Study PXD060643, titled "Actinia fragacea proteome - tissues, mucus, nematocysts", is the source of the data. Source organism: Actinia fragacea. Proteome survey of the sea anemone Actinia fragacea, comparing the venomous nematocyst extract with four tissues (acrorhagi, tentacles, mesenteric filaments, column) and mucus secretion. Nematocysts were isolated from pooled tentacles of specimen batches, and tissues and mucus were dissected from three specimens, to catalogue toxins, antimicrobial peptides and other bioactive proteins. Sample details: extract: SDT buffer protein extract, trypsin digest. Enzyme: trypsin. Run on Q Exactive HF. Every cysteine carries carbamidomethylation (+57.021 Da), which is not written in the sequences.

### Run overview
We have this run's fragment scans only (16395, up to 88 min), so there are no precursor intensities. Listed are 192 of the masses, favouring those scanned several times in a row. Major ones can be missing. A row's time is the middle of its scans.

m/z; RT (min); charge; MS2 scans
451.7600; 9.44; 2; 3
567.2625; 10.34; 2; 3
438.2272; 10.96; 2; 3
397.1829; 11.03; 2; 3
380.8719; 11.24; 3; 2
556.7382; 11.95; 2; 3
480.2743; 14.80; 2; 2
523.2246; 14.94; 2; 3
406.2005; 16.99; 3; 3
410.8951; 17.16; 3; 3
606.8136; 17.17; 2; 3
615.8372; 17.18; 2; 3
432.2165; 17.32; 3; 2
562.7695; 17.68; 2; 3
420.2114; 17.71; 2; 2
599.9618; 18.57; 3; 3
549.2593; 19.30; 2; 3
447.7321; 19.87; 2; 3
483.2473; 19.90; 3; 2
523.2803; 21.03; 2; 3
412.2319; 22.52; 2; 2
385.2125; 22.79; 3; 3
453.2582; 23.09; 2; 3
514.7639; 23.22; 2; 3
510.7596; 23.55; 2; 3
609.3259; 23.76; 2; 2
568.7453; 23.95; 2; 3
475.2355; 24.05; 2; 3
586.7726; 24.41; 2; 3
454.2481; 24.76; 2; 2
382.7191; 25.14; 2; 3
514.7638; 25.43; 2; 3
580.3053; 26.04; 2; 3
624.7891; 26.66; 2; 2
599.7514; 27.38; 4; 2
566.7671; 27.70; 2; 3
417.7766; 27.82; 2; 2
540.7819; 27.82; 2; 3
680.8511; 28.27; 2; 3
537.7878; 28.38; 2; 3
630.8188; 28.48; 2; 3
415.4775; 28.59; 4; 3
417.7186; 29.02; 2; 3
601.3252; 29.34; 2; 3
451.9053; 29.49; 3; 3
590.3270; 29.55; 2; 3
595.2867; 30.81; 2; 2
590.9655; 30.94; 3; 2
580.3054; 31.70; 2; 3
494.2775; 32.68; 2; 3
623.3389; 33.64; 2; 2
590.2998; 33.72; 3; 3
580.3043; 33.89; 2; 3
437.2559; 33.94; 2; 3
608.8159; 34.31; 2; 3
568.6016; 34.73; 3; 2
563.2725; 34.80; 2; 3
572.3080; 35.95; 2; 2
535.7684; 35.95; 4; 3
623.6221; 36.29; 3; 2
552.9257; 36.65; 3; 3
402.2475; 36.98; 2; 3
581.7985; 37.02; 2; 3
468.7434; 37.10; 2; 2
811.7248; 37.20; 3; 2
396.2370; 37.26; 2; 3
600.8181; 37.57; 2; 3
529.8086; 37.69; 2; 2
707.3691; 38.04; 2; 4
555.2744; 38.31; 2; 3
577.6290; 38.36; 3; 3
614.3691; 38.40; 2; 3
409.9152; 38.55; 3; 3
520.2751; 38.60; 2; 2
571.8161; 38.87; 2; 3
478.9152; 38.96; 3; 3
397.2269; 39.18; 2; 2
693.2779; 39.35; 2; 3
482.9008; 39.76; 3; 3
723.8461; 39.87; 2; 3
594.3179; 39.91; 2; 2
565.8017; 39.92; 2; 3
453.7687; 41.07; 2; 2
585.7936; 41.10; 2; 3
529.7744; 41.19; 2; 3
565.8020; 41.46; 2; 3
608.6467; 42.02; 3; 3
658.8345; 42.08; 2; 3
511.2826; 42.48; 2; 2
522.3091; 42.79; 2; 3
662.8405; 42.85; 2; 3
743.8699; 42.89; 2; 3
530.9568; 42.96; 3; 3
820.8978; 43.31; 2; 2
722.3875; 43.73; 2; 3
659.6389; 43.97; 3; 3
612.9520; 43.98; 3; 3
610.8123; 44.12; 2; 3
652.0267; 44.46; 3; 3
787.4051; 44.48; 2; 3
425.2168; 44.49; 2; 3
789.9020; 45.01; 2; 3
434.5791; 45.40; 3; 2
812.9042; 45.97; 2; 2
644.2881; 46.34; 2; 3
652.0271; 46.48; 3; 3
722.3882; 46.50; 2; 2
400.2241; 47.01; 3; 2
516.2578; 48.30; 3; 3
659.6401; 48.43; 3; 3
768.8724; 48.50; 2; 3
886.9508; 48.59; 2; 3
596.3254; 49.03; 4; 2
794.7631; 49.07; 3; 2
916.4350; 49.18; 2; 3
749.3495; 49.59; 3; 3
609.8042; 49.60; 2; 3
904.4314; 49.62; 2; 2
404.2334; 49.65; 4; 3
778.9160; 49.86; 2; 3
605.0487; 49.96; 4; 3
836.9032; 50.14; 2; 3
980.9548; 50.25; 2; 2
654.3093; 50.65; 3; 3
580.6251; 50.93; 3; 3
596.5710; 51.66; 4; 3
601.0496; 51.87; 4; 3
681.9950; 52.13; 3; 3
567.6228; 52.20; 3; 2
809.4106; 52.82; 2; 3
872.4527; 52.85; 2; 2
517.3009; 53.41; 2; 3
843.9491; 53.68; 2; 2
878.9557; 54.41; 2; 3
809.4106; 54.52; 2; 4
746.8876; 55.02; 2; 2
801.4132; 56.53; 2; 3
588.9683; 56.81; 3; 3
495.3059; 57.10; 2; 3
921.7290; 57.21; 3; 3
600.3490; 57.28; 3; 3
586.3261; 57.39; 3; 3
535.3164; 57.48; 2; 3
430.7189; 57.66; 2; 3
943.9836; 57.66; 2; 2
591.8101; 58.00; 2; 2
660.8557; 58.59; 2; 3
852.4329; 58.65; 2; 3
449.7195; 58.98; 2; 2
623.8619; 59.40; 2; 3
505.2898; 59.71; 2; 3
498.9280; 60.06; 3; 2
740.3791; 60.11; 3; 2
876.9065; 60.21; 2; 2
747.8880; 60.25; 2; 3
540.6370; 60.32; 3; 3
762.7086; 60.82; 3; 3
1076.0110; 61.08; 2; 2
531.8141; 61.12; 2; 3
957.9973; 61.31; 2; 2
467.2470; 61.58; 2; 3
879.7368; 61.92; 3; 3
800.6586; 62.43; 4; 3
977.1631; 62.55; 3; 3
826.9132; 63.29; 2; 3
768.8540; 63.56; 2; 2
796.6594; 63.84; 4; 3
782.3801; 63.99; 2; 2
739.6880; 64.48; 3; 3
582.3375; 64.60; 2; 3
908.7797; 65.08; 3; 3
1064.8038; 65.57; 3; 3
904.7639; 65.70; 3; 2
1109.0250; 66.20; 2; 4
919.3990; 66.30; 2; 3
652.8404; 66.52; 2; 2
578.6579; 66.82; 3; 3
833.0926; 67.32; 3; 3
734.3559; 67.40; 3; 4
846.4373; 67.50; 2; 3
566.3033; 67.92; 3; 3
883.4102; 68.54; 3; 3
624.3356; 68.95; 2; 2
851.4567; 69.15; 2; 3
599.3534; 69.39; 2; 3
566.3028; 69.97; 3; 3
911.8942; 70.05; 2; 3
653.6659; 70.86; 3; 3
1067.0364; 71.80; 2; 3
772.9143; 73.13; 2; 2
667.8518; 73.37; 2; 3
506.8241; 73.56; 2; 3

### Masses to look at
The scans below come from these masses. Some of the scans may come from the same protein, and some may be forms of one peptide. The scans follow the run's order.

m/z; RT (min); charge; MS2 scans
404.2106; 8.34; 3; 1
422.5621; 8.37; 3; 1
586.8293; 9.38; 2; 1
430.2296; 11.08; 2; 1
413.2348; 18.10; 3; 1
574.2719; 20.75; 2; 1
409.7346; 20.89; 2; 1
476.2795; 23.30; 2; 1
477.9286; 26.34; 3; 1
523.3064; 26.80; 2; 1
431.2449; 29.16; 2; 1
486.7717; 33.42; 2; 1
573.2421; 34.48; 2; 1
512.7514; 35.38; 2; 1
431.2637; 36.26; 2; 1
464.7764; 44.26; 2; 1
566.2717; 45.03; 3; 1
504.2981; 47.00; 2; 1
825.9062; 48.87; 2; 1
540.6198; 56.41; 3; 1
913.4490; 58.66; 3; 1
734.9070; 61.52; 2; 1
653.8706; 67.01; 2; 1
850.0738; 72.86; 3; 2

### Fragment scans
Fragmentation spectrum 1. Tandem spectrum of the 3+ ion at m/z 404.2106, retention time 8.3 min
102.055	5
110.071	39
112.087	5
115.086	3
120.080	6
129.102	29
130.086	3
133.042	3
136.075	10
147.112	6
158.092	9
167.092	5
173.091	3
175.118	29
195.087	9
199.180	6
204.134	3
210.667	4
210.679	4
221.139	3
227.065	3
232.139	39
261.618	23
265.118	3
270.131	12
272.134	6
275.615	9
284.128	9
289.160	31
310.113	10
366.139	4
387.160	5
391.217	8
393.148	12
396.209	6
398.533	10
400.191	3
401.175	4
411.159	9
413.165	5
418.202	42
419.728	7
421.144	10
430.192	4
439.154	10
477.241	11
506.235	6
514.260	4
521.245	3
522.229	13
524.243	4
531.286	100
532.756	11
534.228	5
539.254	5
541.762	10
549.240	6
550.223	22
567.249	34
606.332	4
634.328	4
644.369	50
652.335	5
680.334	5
Marked peaks:
102.055 → imm E
110.071 → imm H
112.087 → imm R-17
158.092 → y1-17
167.092 → int(GH-28)
175.118 → y1
195.087 → int(GH)
272.134 → y2-17
275.615 → b5-17(2+)
284.128 → b5(2+)
289.160 → y2
310.113 → int(DGH)
391.217 → y6(2+)
398.533 → parent-17(3+)
400.191 → y3-18
401.175 → y3-17
413.165 → b4-17
418.202 → y3
419.728 → y7(2+)
430.192 → b4
439.154 → int(EDGH)
477.241 → y8(2+)
514.260 → y4-17
531.286 → y4
532.756 → y9-18(2+)
539.254 → a5
541.762 → y9(2+)
549.240 → b5-18
550.223 → b5-17
567.249 → b5
644.369 → y5
652.335 → a6
680.334 → b6
Candidates:
1. KEDGHIIENR (99%)
From: Protocadherin-like protein (LOC116305383, A0A6P8IZC5, Actinia tenebrosa)

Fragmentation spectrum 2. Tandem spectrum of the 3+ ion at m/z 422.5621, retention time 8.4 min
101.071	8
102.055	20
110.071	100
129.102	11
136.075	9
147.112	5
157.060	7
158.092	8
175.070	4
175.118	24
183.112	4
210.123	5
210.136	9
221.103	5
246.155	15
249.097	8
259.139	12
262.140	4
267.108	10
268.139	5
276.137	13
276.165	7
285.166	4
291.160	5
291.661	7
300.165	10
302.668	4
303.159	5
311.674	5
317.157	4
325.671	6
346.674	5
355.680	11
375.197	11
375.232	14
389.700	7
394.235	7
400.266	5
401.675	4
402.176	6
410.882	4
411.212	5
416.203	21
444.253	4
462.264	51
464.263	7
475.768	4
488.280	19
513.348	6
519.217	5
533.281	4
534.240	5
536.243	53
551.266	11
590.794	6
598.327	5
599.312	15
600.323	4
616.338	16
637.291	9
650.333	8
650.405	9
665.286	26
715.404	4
Marked peaks:
101.071 → a1
102.055 → imm E
110.071 → imm H
158.092 → y1-17
175.118 → y1
246.155 → y2
249.097 → int(HE-18)
267.108 → int(HE)
268.139 → b2-17
276.137 → b4(2+)
285.166 → b2
317.157 → b5-17(2+)
325.671 → b5(2+)
375.197 → y3
389.700 → b6(2+)
488.280 → y4
534.240 → b4-17
551.266 → b4
598.327 → y5-18
599.312 → y5-17
616.338 → y5
650.333 → b5
715.404 → y6
Candidates:
1. QRHEVQIEAR (99%)
From: Protocadherin-like protein (LOC116305383, A0A6P8IZC5, Actinia tenebrosa)
Further peaks fit a co-eluting peptide: RTYDEHSVTR (3+), giving y2 276.165, y3 375.232, y4 462.264, b4 536.243, b5 665.286

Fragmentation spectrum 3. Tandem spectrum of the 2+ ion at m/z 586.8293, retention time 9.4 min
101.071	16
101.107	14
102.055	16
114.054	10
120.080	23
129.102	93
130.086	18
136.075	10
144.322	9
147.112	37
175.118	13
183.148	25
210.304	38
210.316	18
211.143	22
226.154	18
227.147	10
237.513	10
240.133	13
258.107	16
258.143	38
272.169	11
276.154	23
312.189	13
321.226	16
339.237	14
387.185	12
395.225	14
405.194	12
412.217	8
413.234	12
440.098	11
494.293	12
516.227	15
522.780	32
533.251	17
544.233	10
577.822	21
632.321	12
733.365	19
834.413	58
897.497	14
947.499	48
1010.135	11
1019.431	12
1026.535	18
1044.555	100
Marked peaks:
101.071 → imm Q
101.107 → a1
102.055 → imm E
129.102 → y1-18
130.086 → y1-17
147.112 → y1
183.148 → int(PL-28)
211.143 → int(PL)
226.154 → b2
258.107 → int(QE)
258.143 → y2-18
276.154 → y2
312.189 → b6-17(2+)
321.226 → b3-18
339.237 → b3
387.185 → y3-18
405.194 → y3
413.234 → int(PLTT)
516.227 → y4-17
522.780 → y9(2+)
533.251 → y4
577.822 → parent-18(2+)
632.321 → y5
733.365 → y6
834.413 → y7
897.497 → b8
947.499 → y8
1026.535 → b9
1044.555 → y9
Candidates:
1. KPLTTVQEEK (99%)
From: Protocadherin-like protein (LOC116305383, A0A6P8IZC5, Actinia tenebrosa)

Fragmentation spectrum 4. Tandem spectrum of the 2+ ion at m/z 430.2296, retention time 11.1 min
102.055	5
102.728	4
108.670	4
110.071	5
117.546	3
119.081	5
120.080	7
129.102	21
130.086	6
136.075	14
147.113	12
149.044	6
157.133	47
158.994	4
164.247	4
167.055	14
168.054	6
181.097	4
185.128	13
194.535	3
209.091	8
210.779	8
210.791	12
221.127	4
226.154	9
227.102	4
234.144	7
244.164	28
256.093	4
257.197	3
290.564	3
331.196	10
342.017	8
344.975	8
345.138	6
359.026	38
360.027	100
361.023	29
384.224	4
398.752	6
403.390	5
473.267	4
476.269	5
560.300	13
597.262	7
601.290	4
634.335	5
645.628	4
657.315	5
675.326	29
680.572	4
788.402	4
Marked peaks:
129.102 → y1-18
130.086 → y1-17
147.113 → y1
157.133 → a2
185.128 → b2
226.154 → y2-18
244.164 → y2
331.196 → y3
345.138 → int(DSAA)
384.224 → y4-18
473.267 → y5
560.300 → y6
657.315 → y7-18
675.326 → y7
Candidates:
1. ALDSAASPK (99%)
From: Protocadherin-like protein (LOC116305383, A0A6P8IZC5, Actinia tenebrosa)

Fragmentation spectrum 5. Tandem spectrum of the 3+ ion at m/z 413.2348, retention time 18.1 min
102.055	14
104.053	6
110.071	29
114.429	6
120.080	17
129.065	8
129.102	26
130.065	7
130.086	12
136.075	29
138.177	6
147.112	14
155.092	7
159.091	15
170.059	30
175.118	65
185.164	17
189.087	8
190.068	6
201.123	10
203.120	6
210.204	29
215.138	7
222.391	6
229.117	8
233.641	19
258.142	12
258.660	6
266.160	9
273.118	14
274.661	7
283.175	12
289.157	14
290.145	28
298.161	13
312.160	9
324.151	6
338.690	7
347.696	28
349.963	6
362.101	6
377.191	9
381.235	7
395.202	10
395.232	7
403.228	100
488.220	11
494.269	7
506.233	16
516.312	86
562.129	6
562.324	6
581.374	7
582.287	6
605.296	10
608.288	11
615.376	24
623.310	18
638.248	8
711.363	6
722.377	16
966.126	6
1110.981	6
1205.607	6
Marked peaks:
102.055 → imm E
110.071 → imm H
175.118 → y1
201.123 → int(EV-28)
229.117 → int(EV)
258.142 → int(KE)
258.660 → y4(2+)
266.160 → b2
273.118 → y2-17
290.145 → y2
312.160 → b5(2+)
377.191 → b3-18
395.202 → b3
403.228 → y3
494.269 → b4
516.312 → y4
605.296 → b5-18
615.376 → y5
623.310 → b5
722.377 → b6
Candidates:
1. HKEVEVIIDR (99%)
From: Protocadherin-like protein (LOC116305383, A0A6P8IZC5, Actinia tenebrosa)

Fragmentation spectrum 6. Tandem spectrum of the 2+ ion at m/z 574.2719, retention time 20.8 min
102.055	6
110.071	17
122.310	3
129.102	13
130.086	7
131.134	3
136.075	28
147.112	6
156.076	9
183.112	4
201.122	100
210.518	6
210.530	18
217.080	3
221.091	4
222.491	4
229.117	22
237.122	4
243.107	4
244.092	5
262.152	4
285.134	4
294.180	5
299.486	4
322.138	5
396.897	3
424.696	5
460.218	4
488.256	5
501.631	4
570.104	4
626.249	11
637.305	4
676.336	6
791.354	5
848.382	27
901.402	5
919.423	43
Marked peaks:
110.071 → imm H
129.102 → y1-18
130.086 → y1-17
147.112 → y1
201.122 → a2
217.080 → int(DT)
229.117 → b2
244.092 → int(AGD)
285.134 → int(HF)
294.180 → y2
424.696 → y8(2+)
460.218 → y9(2+)
488.256 → y4
676.336 → y6
848.382 → y8
901.402 → y9-18
919.423 → y9
Candidates:
1. DIAGDTSGHFK (99%)
From: Annexin (LOC116292804, A0A6P8HTJ7, Actinia tenebrosa)

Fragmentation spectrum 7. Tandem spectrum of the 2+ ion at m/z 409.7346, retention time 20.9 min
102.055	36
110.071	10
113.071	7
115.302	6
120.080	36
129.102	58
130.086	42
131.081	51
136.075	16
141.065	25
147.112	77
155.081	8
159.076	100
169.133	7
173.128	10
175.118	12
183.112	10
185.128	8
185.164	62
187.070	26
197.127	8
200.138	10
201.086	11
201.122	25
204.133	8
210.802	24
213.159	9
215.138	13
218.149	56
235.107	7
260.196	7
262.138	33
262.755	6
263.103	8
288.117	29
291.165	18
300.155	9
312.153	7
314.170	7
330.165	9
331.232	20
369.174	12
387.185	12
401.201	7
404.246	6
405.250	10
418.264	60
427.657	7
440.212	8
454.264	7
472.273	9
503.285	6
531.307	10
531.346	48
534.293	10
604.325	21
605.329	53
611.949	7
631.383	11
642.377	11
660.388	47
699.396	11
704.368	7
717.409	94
Marked peaks:
102.055 → imm E
129.102 → y1-18
130.086 → y1-17
131.081 → a2
141.065 → b2-18
147.112 → y1
159.076 → b2
185.128 → int(LA)
187.070 → int(GE)
200.138 → y2-18
201.122 → y2-17
218.149 → y2
288.117 → b3
300.155 → int(GEL)
312.153 → int(ELS-18)
330.165 → int(ELS)
331.232 → y3
387.185 → int(GELS)
401.201 → b4
418.264 → y4
531.346 → y5
642.377 → y6-18
660.388 → y6
699.396 → y7-18
717.409 → y7
Candidates:
1. TGELSLAK (99%)
From: Protocadherin-like protein (LOC116305383, A0A6P8IZC5, Actinia tenebrosa)

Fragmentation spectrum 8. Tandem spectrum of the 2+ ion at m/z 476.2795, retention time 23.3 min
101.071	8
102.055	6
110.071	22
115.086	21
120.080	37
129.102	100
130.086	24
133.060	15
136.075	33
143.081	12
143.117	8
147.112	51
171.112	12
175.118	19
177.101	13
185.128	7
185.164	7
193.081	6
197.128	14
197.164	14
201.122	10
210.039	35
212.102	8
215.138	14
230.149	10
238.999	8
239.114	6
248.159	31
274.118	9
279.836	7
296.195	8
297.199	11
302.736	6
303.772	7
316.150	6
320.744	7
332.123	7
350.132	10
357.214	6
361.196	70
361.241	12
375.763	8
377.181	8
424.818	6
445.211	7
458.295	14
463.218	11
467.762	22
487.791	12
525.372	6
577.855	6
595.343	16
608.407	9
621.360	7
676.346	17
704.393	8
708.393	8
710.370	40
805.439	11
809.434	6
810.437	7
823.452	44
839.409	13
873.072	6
Marked peaks:
120.080 → imm F
129.102 → y1-18
130.086 → y1-17
147.112 → y1
230.149 → y2-18
248.159 → y2
316.150 → int(LDS)
332.123 → int(DSF-18)
350.132 → int(DSF)
357.214 → b3
361.241 → y3
463.218 → int(LDSF)
467.762 → parent-17(2+)
595.343 → y5
704.393 → b6
710.370 → y6
805.439 → b7
823.452 → y7
Candidates:
1. KLDSFITK (99%)
From: Protocadherin-like protein (LOC116305383, A0A6P8IZC5, Actinia tenebrosa)

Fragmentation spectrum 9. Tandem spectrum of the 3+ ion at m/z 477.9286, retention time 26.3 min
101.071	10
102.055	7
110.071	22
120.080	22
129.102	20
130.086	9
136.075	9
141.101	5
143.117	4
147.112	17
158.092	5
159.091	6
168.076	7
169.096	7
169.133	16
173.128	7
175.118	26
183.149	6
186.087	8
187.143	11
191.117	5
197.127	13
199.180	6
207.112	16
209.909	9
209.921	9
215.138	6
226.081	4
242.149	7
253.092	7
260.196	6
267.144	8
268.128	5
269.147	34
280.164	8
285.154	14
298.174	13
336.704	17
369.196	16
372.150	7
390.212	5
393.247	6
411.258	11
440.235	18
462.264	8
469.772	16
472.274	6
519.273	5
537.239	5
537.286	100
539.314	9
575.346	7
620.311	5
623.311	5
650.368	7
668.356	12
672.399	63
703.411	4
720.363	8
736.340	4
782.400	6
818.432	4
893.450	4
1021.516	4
Marked peaks:
101.071 → imm Q
102.055 → imm E
110.071 → imm H
141.101 → int(PA-28)
158.092 → y1-17
169.096 → int(PA)
169.133 → a2
175.118 → y1
187.143 → int(TI-28)
197.127 → b2
215.138 → int(TI)
242.149 → int(IQ)
269.147 → y5(2+)
280.164 → b3-18
298.174 → b3
369.196 → y3
372.150 → int(QEN)
393.247 → b4-18
411.258 → b4
440.235 → y4
537.286 → y5
539.314 → b5
650.368 → y6
668.356 → b6
782.400 → b7
893.450 → y8
1021.516 → y9
Candidates:
1. PVTIQENLPAGHR (99%)
From: Protocadherin-like protein (LOC116305383, A0A6P8IZC5, Actinia tenebrosa)

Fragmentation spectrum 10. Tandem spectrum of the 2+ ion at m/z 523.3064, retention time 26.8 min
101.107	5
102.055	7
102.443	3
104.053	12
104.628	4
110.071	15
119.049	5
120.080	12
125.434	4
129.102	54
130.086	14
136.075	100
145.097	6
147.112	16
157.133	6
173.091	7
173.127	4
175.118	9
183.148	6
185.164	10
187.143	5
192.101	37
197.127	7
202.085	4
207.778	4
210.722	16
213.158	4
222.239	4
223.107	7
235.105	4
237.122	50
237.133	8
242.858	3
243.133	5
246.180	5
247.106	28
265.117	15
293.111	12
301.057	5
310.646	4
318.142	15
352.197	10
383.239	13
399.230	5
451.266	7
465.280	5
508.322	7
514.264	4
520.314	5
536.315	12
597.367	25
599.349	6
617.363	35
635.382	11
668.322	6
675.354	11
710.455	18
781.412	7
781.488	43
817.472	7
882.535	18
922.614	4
Marked peaks:
101.107 → imm K
110.071 → imm H
129.102 → y1-18
130.086 → y1-17
136.075 → imm Y
145.097 → int(TA-28)
147.112 → y1
173.091 → int(TA)
237.122 → a2
237.133 → int(HV)
246.180 → y2
247.106 → b2-18
265.117 → b2
318.142 → b3-18
352.197 → int(TLH)
383.239 → y3
451.266 → int(TLHV)
465.280 → int(ITLH)
597.367 → y5
710.455 → y6
781.488 → y7
882.535 → y8
Candidates:
1. YTAITLHVK (99%)
From: Protocadherin-like protein (LOC116305383, A0A6P8IZC5, Actinia tenebrosa)

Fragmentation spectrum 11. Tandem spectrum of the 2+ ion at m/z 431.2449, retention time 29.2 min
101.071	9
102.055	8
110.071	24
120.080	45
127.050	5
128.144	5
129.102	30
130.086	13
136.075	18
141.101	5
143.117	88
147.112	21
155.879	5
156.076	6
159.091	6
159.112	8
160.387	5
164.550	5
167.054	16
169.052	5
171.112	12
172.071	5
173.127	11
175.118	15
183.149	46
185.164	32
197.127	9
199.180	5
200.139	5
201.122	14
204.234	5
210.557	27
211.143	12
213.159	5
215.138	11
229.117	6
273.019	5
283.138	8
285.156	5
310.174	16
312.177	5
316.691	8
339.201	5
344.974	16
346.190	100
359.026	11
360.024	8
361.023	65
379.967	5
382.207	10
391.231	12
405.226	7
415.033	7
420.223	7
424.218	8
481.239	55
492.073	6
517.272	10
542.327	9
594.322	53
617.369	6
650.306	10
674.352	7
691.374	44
Marked peaks:
129.102 → y1-18
130.086 → y1-17
136.075 → imm Y
143.117 → a2
147.112 → y1
171.112 → b2
172.071 → int(GN)
183.149 → int(IP-28)
211.143 → int(IP)
285.156 → int(LGN)
310.174 → y2
346.190 → y6(2+)
382.207 → int(PLGN)
424.218 → y3
481.239 → y4
594.322 → y5
674.352 → y6-17
691.374 → y6
Candidates:
1. GIPLGNYK (99%)
From: Protocadherin-like protein (LOC116305383, A0A6P8IZC5, Actinia tenebrosa)

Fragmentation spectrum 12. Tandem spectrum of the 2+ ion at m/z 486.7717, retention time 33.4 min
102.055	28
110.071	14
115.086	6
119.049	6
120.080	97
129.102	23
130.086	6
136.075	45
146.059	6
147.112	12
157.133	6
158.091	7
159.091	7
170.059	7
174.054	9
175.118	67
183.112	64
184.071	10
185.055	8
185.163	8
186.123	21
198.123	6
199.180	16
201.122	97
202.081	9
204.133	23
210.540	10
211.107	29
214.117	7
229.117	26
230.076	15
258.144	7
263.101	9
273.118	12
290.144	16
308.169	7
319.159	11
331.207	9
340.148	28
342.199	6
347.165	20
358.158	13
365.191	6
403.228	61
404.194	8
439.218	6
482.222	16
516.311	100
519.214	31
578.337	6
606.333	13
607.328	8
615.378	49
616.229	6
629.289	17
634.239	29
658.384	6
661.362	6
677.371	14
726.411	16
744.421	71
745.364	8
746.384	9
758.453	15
Against scan 5, this peptide measures about 265.15 Da lighter. Shared peaks include scan 5's y1, y2, y3, y4 and y5. Shifted by that mass: that scan's b4 to 229.117 (b2 here), b5 to 358.158 (b3 here).
Marked peaks:
102.055 → a1
158.091 → y1-17
175.118 → y1
201.122 → a2
211.107 → b2-18
229.117 → b2
273.118 → y2-17
290.144 → y2
340.148 → b3-18
342.199 → int(EVI)
358.158 → b3
403.228 → y3
439.218 → b4-18
516.311 → y4
615.378 → y5
726.411 → y6-18
744.421 → y6
Candidates:
1. EVEVIIDR (99%)
From: Protocadherin-like protein (LOC116305383, A0A6P8IZC5, Actinia tenebrosa)

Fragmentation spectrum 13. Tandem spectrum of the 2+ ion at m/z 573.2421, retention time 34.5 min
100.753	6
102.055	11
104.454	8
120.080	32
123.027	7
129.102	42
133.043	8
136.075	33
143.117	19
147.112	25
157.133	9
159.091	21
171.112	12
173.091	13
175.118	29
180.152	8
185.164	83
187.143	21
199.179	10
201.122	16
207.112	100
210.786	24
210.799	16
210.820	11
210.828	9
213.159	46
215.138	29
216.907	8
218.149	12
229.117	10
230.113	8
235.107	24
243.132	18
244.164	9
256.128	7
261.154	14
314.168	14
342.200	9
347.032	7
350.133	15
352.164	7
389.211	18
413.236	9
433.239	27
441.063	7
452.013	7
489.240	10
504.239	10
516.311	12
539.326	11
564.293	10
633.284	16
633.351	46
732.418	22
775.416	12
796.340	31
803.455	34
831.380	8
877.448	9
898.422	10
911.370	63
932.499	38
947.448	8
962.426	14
Marked peaks:
102.055 → imm E
120.080 → imm F
136.075 → imm Y
175.118 → y1
207.112 → a2
235.107 → b2
350.133 → b3
389.211 → y3
504.239 → y4
633.284 → y5
796.340 → y6
911.370 → y7
Candidates:
1. SFDYEDVDR (99%)
From: Protocadherin-like protein (LOC116305383, A0A6P8IZC5, Actinia tenebrosa)
Further peaks fit a co-eluting peptide: VLEAVSITANK (2+), giving y1 147.112, b2 213.159, y2 261.154, b3 342.200, b4 413.236, y4 433.239, y6 633.351, y7 732.418, y8 803.455, y9 932.499

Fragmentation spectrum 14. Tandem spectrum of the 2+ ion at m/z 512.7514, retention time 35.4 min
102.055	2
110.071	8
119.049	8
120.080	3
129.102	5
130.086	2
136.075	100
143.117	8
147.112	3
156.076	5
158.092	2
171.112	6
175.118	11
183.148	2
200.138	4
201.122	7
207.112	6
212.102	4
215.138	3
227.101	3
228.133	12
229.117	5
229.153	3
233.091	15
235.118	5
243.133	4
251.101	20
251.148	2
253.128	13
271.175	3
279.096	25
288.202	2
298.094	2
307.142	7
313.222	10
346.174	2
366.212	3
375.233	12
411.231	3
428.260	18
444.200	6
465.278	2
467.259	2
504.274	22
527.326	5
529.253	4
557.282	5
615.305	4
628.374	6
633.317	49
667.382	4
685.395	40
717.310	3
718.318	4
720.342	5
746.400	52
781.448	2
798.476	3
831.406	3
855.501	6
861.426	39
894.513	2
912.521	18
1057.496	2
Marked peaks:
102.055 → imm E
136.075 → imm Y
158.092 → y1-17
175.118 → y1
201.122 → int(SI)
215.138 → int(IE-28)
229.117 → int(DI)
243.133 → int(IE)
251.101 → a2
271.175 → y2-17
279.096 → b2
288.202 → y2
375.233 → y3
504.274 → y4
615.305 → y5-18
633.317 → y5
746.400 → y6
861.426 → y7
Candidates:
1. YDIEESIR (99%)
From: Annexin (LOC116292804, A0A6P8HTJ7, Actinia tenebrosa)

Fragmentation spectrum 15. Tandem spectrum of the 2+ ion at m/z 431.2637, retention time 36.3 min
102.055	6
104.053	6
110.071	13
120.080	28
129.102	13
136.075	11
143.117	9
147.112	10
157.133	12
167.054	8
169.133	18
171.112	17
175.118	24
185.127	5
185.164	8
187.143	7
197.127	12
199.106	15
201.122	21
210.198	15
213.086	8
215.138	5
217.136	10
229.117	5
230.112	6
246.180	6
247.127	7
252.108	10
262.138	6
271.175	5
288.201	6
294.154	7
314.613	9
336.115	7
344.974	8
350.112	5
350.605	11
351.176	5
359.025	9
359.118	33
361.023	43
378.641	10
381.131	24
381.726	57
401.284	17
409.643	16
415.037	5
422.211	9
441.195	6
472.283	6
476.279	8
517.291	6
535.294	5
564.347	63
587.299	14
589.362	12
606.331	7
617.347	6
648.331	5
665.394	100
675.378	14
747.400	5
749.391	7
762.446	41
Marked peaks:
136.075 → imm Y
169.133 → a2
175.118 → y1
197.127 → b2
271.175 → y2-17
288.201 → y2
381.726 → y6(2+)
401.284 → y3
564.347 → y4
665.394 → y5
762.446 → y6
Candidates:
1. VPTYLLR (99%)
From: Protocadherin-like protein (LOC116305383, A0A6P8IZC5, Actinia tenebrosa)

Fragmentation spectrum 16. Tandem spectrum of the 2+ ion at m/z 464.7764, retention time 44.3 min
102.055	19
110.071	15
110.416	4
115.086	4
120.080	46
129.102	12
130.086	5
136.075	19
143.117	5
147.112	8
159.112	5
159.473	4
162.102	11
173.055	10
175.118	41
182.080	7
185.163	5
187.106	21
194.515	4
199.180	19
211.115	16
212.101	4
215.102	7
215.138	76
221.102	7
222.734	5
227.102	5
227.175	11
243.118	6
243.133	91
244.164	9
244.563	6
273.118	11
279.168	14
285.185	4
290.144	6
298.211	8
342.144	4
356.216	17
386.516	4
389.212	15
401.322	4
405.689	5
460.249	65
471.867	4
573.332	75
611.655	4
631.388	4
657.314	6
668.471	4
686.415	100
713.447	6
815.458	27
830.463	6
Marked peaks:
102.055 → imm E
175.118 → y1
187.106 → int(VD-28)
199.180 → int(LL-28)
215.102 → int(VD)
215.138 → a2
227.175 → int(LL)
243.133 → b2
273.118 → y2-17
290.144 → y2
298.211 → int(LLA)
356.216 → b3
389.212 → y3
460.249 → y4
573.332 → y5
686.415 → y6
815.458 → y7
Candidates:
1. LELLAVDR (99%)
From: Protocadherin-like protein (LOC116305383, A0A6P8IZC5, Actinia tenebrosa)

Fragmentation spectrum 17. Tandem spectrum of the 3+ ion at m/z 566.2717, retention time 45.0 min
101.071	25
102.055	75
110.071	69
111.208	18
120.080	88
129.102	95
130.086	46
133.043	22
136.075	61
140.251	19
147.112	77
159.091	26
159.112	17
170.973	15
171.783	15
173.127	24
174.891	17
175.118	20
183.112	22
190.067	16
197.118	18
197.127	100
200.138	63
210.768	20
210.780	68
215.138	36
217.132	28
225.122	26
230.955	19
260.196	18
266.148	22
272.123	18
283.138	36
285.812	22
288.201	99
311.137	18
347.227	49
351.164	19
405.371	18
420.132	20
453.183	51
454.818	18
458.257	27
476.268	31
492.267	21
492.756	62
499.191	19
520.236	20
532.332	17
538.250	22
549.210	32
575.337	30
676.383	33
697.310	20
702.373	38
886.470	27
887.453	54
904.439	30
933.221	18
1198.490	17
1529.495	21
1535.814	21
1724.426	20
Marked peaks: none made
Candidates: not identified

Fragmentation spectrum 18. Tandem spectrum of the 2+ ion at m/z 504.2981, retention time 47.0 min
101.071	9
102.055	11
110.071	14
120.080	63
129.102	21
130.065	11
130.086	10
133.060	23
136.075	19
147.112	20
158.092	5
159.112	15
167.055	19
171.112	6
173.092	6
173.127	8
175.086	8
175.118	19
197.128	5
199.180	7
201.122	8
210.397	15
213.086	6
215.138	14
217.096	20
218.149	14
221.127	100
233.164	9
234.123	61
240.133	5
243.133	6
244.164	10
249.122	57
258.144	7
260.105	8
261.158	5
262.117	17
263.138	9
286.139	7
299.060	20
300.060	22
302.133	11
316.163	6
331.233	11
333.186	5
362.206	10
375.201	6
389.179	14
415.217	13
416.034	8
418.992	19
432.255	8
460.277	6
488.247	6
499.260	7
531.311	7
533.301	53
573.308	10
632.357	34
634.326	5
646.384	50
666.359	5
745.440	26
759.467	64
Marked peaks:
120.080 → imm F
158.092 → y1-17
173.127 → int(TV-28)
175.118 → y1
197.128 → int(LT-18)
201.122 → int(TV)
215.138 → int(LT)
221.127 → a2
233.164 → int(FL-28)
240.133 → int(VSA-18)
249.122 → b2
258.144 → int(VSA)
261.158 → int(FL)
316.163 → y3-17
333.186 → y3
362.206 → b3
432.255 → y4
533.301 → y5
646.384 → y6
759.467 → y7
Candidates:
1. TFLLTVSAR (99%)
From: Protocadherin-like protein (LOC116305383, A0A6P8IZC5, Actinia tenebrosa)
Further peaks fit a co-eluting peptide: NFLTAELAK (2+), giving y1 147.112, y2 218.149, b2 262.117, y3 331.233, b3 375.201, y4 460.277, y5 531.311, y6 632.357, y7 745.440

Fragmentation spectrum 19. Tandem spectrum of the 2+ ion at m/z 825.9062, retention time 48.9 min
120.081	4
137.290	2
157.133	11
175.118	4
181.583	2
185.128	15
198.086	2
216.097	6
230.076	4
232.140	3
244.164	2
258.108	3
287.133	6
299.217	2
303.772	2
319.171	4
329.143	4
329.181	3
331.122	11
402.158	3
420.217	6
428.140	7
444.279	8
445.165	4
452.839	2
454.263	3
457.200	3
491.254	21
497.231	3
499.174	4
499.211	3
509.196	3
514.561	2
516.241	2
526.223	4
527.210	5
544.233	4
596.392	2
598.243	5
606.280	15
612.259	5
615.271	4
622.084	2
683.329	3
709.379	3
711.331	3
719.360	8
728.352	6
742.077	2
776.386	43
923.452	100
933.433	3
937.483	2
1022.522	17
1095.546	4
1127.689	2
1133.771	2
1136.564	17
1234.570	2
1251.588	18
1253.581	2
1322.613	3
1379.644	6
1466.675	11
Marked peaks:
120.081 → imm F
157.133 → a2
175.118 → y1
185.128 → b2
198.086 → int(ASG-18)
216.097 → int(ASG)
230.076 → int(DN)
232.140 → y2
244.164 → a3
287.133 → int(ASGA)
319.171 → y3
329.143 → int(DNV)
329.181 → b4
331.122 → int(SGAD)
420.217 → y4
491.254 → y5
497.231 → b6-18
606.280 → y6
612.259 → b7-17
711.331 → b8-17
719.360 → y7
728.352 → b8
776.386 → y8
923.452 → y9
1022.522 → y10
1136.564 → y11
1234.570 → y12-17
1251.588 → y12
1379.644 → y14
1466.675 → y15
Candidates:
1. IASGADNVFGLDATSGR (99%)
From: Protocadherin-like protein (LOC116305383, A0A6P8IZC5, Actinia tenebrosa)

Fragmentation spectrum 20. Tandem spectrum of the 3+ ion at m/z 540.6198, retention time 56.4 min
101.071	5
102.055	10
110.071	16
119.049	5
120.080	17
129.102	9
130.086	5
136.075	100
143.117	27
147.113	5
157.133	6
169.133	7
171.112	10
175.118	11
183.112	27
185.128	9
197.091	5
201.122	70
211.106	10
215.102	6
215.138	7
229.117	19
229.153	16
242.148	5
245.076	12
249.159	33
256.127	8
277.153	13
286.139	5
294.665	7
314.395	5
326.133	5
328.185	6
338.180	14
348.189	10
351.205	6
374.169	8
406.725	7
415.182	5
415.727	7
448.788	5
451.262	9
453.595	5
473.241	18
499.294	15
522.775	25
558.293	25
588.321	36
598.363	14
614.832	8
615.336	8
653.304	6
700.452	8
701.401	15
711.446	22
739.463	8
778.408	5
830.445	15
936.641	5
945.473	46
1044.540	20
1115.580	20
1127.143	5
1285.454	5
Marked peaks:
102.055 → a1
110.071 → imm H
136.075 → imm Y
143.117 → int(AV-28)
157.133 → int(LA-28)
171.112 → int(AV)
175.118 → y1
185.128 → int(LA)
201.122 → a2
211.106 → b2-18
215.102 → int(VD)
229.117 → b2
245.076 → int(DE)
249.159 → int(YL-28)
277.153 → int(YL)
286.139 → int(AVD)
294.665 → y4(2+)
338.180 → y2
348.189 → int(YLA)
351.205 → y5(2+)
374.169 → b3-18
406.725 → y6-18(2+)
415.182 → int(AVDE)
415.727 → y6(2+)
451.262 → y3
473.241 → y7(2+)
522.775 → y8(2+)
558.293 → y9(2+)
588.321 → y4
614.832 → y10(2+)
615.336 → y10(2+) isotope
701.401 → y5
830.445 → y6
945.473 → y7
1044.540 → y8
1115.580 → y9
Candidates:
1. EVYLAVDELHIYR (99%)
From: Protocadherin-like protein (LOC116305383, A0A6P8IZC5, Actinia tenebrosa)

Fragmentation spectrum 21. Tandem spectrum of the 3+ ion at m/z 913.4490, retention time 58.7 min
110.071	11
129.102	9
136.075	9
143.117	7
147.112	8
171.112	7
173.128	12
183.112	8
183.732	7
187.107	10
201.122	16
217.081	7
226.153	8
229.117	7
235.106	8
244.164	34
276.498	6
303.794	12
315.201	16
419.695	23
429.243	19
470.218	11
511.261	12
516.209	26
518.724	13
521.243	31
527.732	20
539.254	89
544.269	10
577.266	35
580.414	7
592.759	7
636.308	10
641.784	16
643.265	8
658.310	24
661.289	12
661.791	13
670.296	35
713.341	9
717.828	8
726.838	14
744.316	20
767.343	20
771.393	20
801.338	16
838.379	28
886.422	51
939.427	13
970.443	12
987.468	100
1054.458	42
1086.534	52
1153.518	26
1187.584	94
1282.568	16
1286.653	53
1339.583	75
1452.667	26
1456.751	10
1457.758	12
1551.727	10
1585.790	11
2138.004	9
Marked peaks:
110.071 → imm H
129.102 → y1-18
143.117 → int(GI-28)
147.112 → y1
171.112 → int(GI)
173.128 → int(VT-28)
183.112 → int(VT-18)
187.107 → int(SV)
201.122 → int(VT)
217.081 → int(TD)
226.153 → y2-18
229.117 → int(VE)
244.164 → y2
315.201 → y3
419.695 → b9(2+)
429.243 → y4
470.218 → b10(2+)
511.261 → a6
516.209 → int(PMATD)
518.724 → b11-18(2+)
521.243 → b6-18
527.732 → b11(2+)
539.254 → b6
544.269 → y5
577.266 → b12(2+)
636.308 → b7
641.784 → b13(2+)
658.310 → y6
661.289 → b14-18(2+)
661.791 → b14-18(2+) isotope
670.296 → b14(2+)
717.828 → b15-18(2+)
726.838 → b15(2+)
767.343 → b8
771.393 → y7
838.379 → b9
886.422 → y8
939.427 → b10
970.443 → y9-17
987.468 → y9
1054.458 → b11
1086.534 → y10
1153.518 → b12
1187.584 → y11
1282.568 → b13
1286.653 → y12
1339.583 → b14
1452.667 → b15
1456.751 → y14
1457.758 → y14 isotope
1551.727 → b16
1585.790 → y15
Candidates:
1. HTGGSVPMATDVEGIVTVTDINDNAPK (99%)
From: Protocadherin-like protein (LOC116305383, A0A6P8IZC5, Actinia tenebrosa)

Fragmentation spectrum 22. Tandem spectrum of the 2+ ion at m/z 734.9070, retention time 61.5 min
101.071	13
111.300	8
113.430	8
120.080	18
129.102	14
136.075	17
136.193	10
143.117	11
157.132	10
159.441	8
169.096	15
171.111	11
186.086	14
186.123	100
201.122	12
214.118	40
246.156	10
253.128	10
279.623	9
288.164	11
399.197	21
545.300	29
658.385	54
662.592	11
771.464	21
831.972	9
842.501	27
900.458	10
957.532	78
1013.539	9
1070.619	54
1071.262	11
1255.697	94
Marked peaks:
101.071 → imm Q
143.117 → int(IG-28)
171.111 → int(IG)
186.086 → int(GQ)
186.123 → a2
214.118 → b2
246.156 → y2
253.128 → b3-18
399.197 → b4
545.300 → y5
658.385 → y6
771.464 → y7
842.501 → y8
957.532 → y9
1070.619 → y10
1255.697 → y12
Candidates:
1. NVGQIDAIIGLEAR (99%)
From: Adenine phosphoribosyltransferase (LOC116288533, A0A6P8H6U0, Actinia tenebrosa)

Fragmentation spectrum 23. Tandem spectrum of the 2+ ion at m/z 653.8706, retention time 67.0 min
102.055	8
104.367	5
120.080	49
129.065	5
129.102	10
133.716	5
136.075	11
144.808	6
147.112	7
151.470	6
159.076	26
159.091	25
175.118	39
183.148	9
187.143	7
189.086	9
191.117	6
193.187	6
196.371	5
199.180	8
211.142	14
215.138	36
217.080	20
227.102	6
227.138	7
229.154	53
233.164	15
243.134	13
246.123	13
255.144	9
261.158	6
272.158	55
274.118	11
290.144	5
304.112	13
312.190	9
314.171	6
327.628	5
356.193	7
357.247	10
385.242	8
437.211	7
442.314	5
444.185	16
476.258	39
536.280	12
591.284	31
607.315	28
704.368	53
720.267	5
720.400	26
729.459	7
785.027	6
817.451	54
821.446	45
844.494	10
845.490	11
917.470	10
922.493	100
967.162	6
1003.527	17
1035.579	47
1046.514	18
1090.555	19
Marked peaks:
120.080 → imm F
159.076 → b2
175.118 → y1
272.158 → b3
290.144 → y2
357.247 → a4
385.242 → b4
437.211 → y3
536.280 → y4
607.315 → y5
720.400 → y6
821.446 → y7
922.493 → y8
1035.579 → y9
Candidates:
1. TGLITTLAVFDR (99%)
From: Protocadherin-like protein (LOC116305383, A0A6P8IZC5, Actinia tenebrosa)

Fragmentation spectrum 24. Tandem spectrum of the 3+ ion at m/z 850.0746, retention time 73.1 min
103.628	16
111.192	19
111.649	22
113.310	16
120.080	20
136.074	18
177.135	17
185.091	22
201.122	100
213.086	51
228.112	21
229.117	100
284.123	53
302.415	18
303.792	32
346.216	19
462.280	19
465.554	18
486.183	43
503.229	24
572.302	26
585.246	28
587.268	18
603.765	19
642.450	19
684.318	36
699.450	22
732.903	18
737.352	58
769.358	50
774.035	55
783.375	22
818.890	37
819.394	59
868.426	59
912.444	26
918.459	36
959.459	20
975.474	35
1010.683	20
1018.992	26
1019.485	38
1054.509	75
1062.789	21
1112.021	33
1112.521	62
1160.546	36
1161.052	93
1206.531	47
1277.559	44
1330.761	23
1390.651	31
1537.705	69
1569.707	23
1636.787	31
Marked peaks:
120.080 → imm F
185.091 → int(PD-28)
201.122 → a2
213.086 → int(PD)
229.117 → b2
284.123 → int(PDA)
486.183 → int(PDASD)
503.229 → y8(2+)
585.246 → int(PDASDV)
603.765 → y10(2+)
737.352 → y6
769.358 → y13(2+)
774.035 → y21(3+)
818.890 → y14(2+)
819.394 → y14(2+) isotope
868.426 → y15(2+)
975.474 → y17(2+)
1018.992 → y18(2+)
1019.485 → y18(2+) isotope
1054.509 → y19(2+)
1112.021 → y20(2+)
1112.521 → y20(2+) isotope
1160.546 → y21(2+)
1161.052 → y21(2+) isotope
1206.531 → y10
1277.559 → y11
1390.651 → y12
1537.705 → y13
1636.787 → y14
Candidates:
1. VEPDASDVVVFLASNHMGTEFQR (99%)
From: Protocadherin-like protein (LOC116305383, A0A6P8IZC5, Actinia tenebrosa)

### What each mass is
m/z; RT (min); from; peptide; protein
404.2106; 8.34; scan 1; KEDGHIIENR; Protocadherin-like protein (A0A6P8IZC5)
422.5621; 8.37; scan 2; QRHEVQIEAR; Protocadherin-like protein (A0A6P8IZC5)
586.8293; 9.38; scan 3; KPLTTVQEEK; Protocadherin-like protein (A0A6P8IZC5)
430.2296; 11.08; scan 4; ALDSAASPK; Protocadherin-like protein (A0A6P8IZC5)
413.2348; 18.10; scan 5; HKEVEVIIDR; Protocadherin-like protein (A0A6P8IZC5)
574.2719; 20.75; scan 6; DIAGDTSGHFK; Annexin (A0A6P8HTJ7)
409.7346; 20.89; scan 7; TGELSLAK; Protocadherin-like protein (A0A6P8IZC5)
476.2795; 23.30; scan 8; KLDSFITK; Protocadherin-like protein (A0A6P8IZC5)
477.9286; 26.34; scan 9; PVTIQENLPAGHR; Protocadherin-like protein (A0A6P8IZC5)
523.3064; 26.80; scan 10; YTAITLHVK; Protocadherin-like protein (A0A6P8IZC5)
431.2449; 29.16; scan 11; GIPLGNYK; Protocadherin-like protein (A0A6P8IZC5)
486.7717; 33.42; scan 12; EVEVIIDR; Protocadherin-like protein (A0A6P8IZC5)
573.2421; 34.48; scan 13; SFDYEDVDR; Protocadherin-like protein (A0A6P8IZC5)
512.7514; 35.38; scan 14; YDIEESIR; Annexin (A0A6P8HTJ7)
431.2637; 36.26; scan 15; VPTYLLR; Protocadherin-like protein (A0A6P8IZC5)
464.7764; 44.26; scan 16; LELLAVDR; Protocadherin-like protein (A0A6P8IZC5)
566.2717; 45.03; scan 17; unknown; -
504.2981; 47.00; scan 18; TFLLTVSAR; Protocadherin-like protein (A0A6P8IZC5)
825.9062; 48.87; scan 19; IASGADNVFGLDATSGR; Protocadherin-like protein (A0A6P8IZC5)
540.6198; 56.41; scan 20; EVYLAVDELHIYR; Protocadherin-like protein (A0A6P8IZC5)
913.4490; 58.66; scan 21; HTGGSVPMATDVEGIVTVTDINDNAPK; Protocadherin-like protein (A0A6P8IZC5)
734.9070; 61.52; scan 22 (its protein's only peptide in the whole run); NVGQIDAIIGLEAR; Adenine phosphoribosyltransferase (A0A6P8H6U0) (rests on one peptide)
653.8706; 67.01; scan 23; TGLITTLAVFDR; Protocadherin-like protein (A0A6P8IZC5)
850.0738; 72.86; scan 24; VEPDASDVVVFLASNHMGTEFQR; Protocadherin-like protein (A0A6P8IZC5)

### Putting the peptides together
- Scans 1, 2, 3, 4, 5, 7, 8, 9, 10, 11, 12, 13, 15, 16, 18, 19, 20, 21, 23 and 24: 20 peptides of Protocadherin-like protein (LOC116305383, A0A6P8IZC5, Actinia tenebrosa). These scans cover residues 706-722, 728-736, 837-844, 900-907, 954-962, 1062-1088, 1260-1266, 1350-1357, 1461-1470, 1568-1577, 2233-2245, 2408-2416, 2918-2929, 3357-3364, 3701-3710, 3719-3728, 3876-3907 and 4312-4324 of its 4373 residues.
- Scans 6 and 14: 2 peptides of Annexin (LOC116292804, A0A6P8HTJ7, Actinia tenebrosa). These scans cover residues 305-315 and 384-391 of its 485 residues.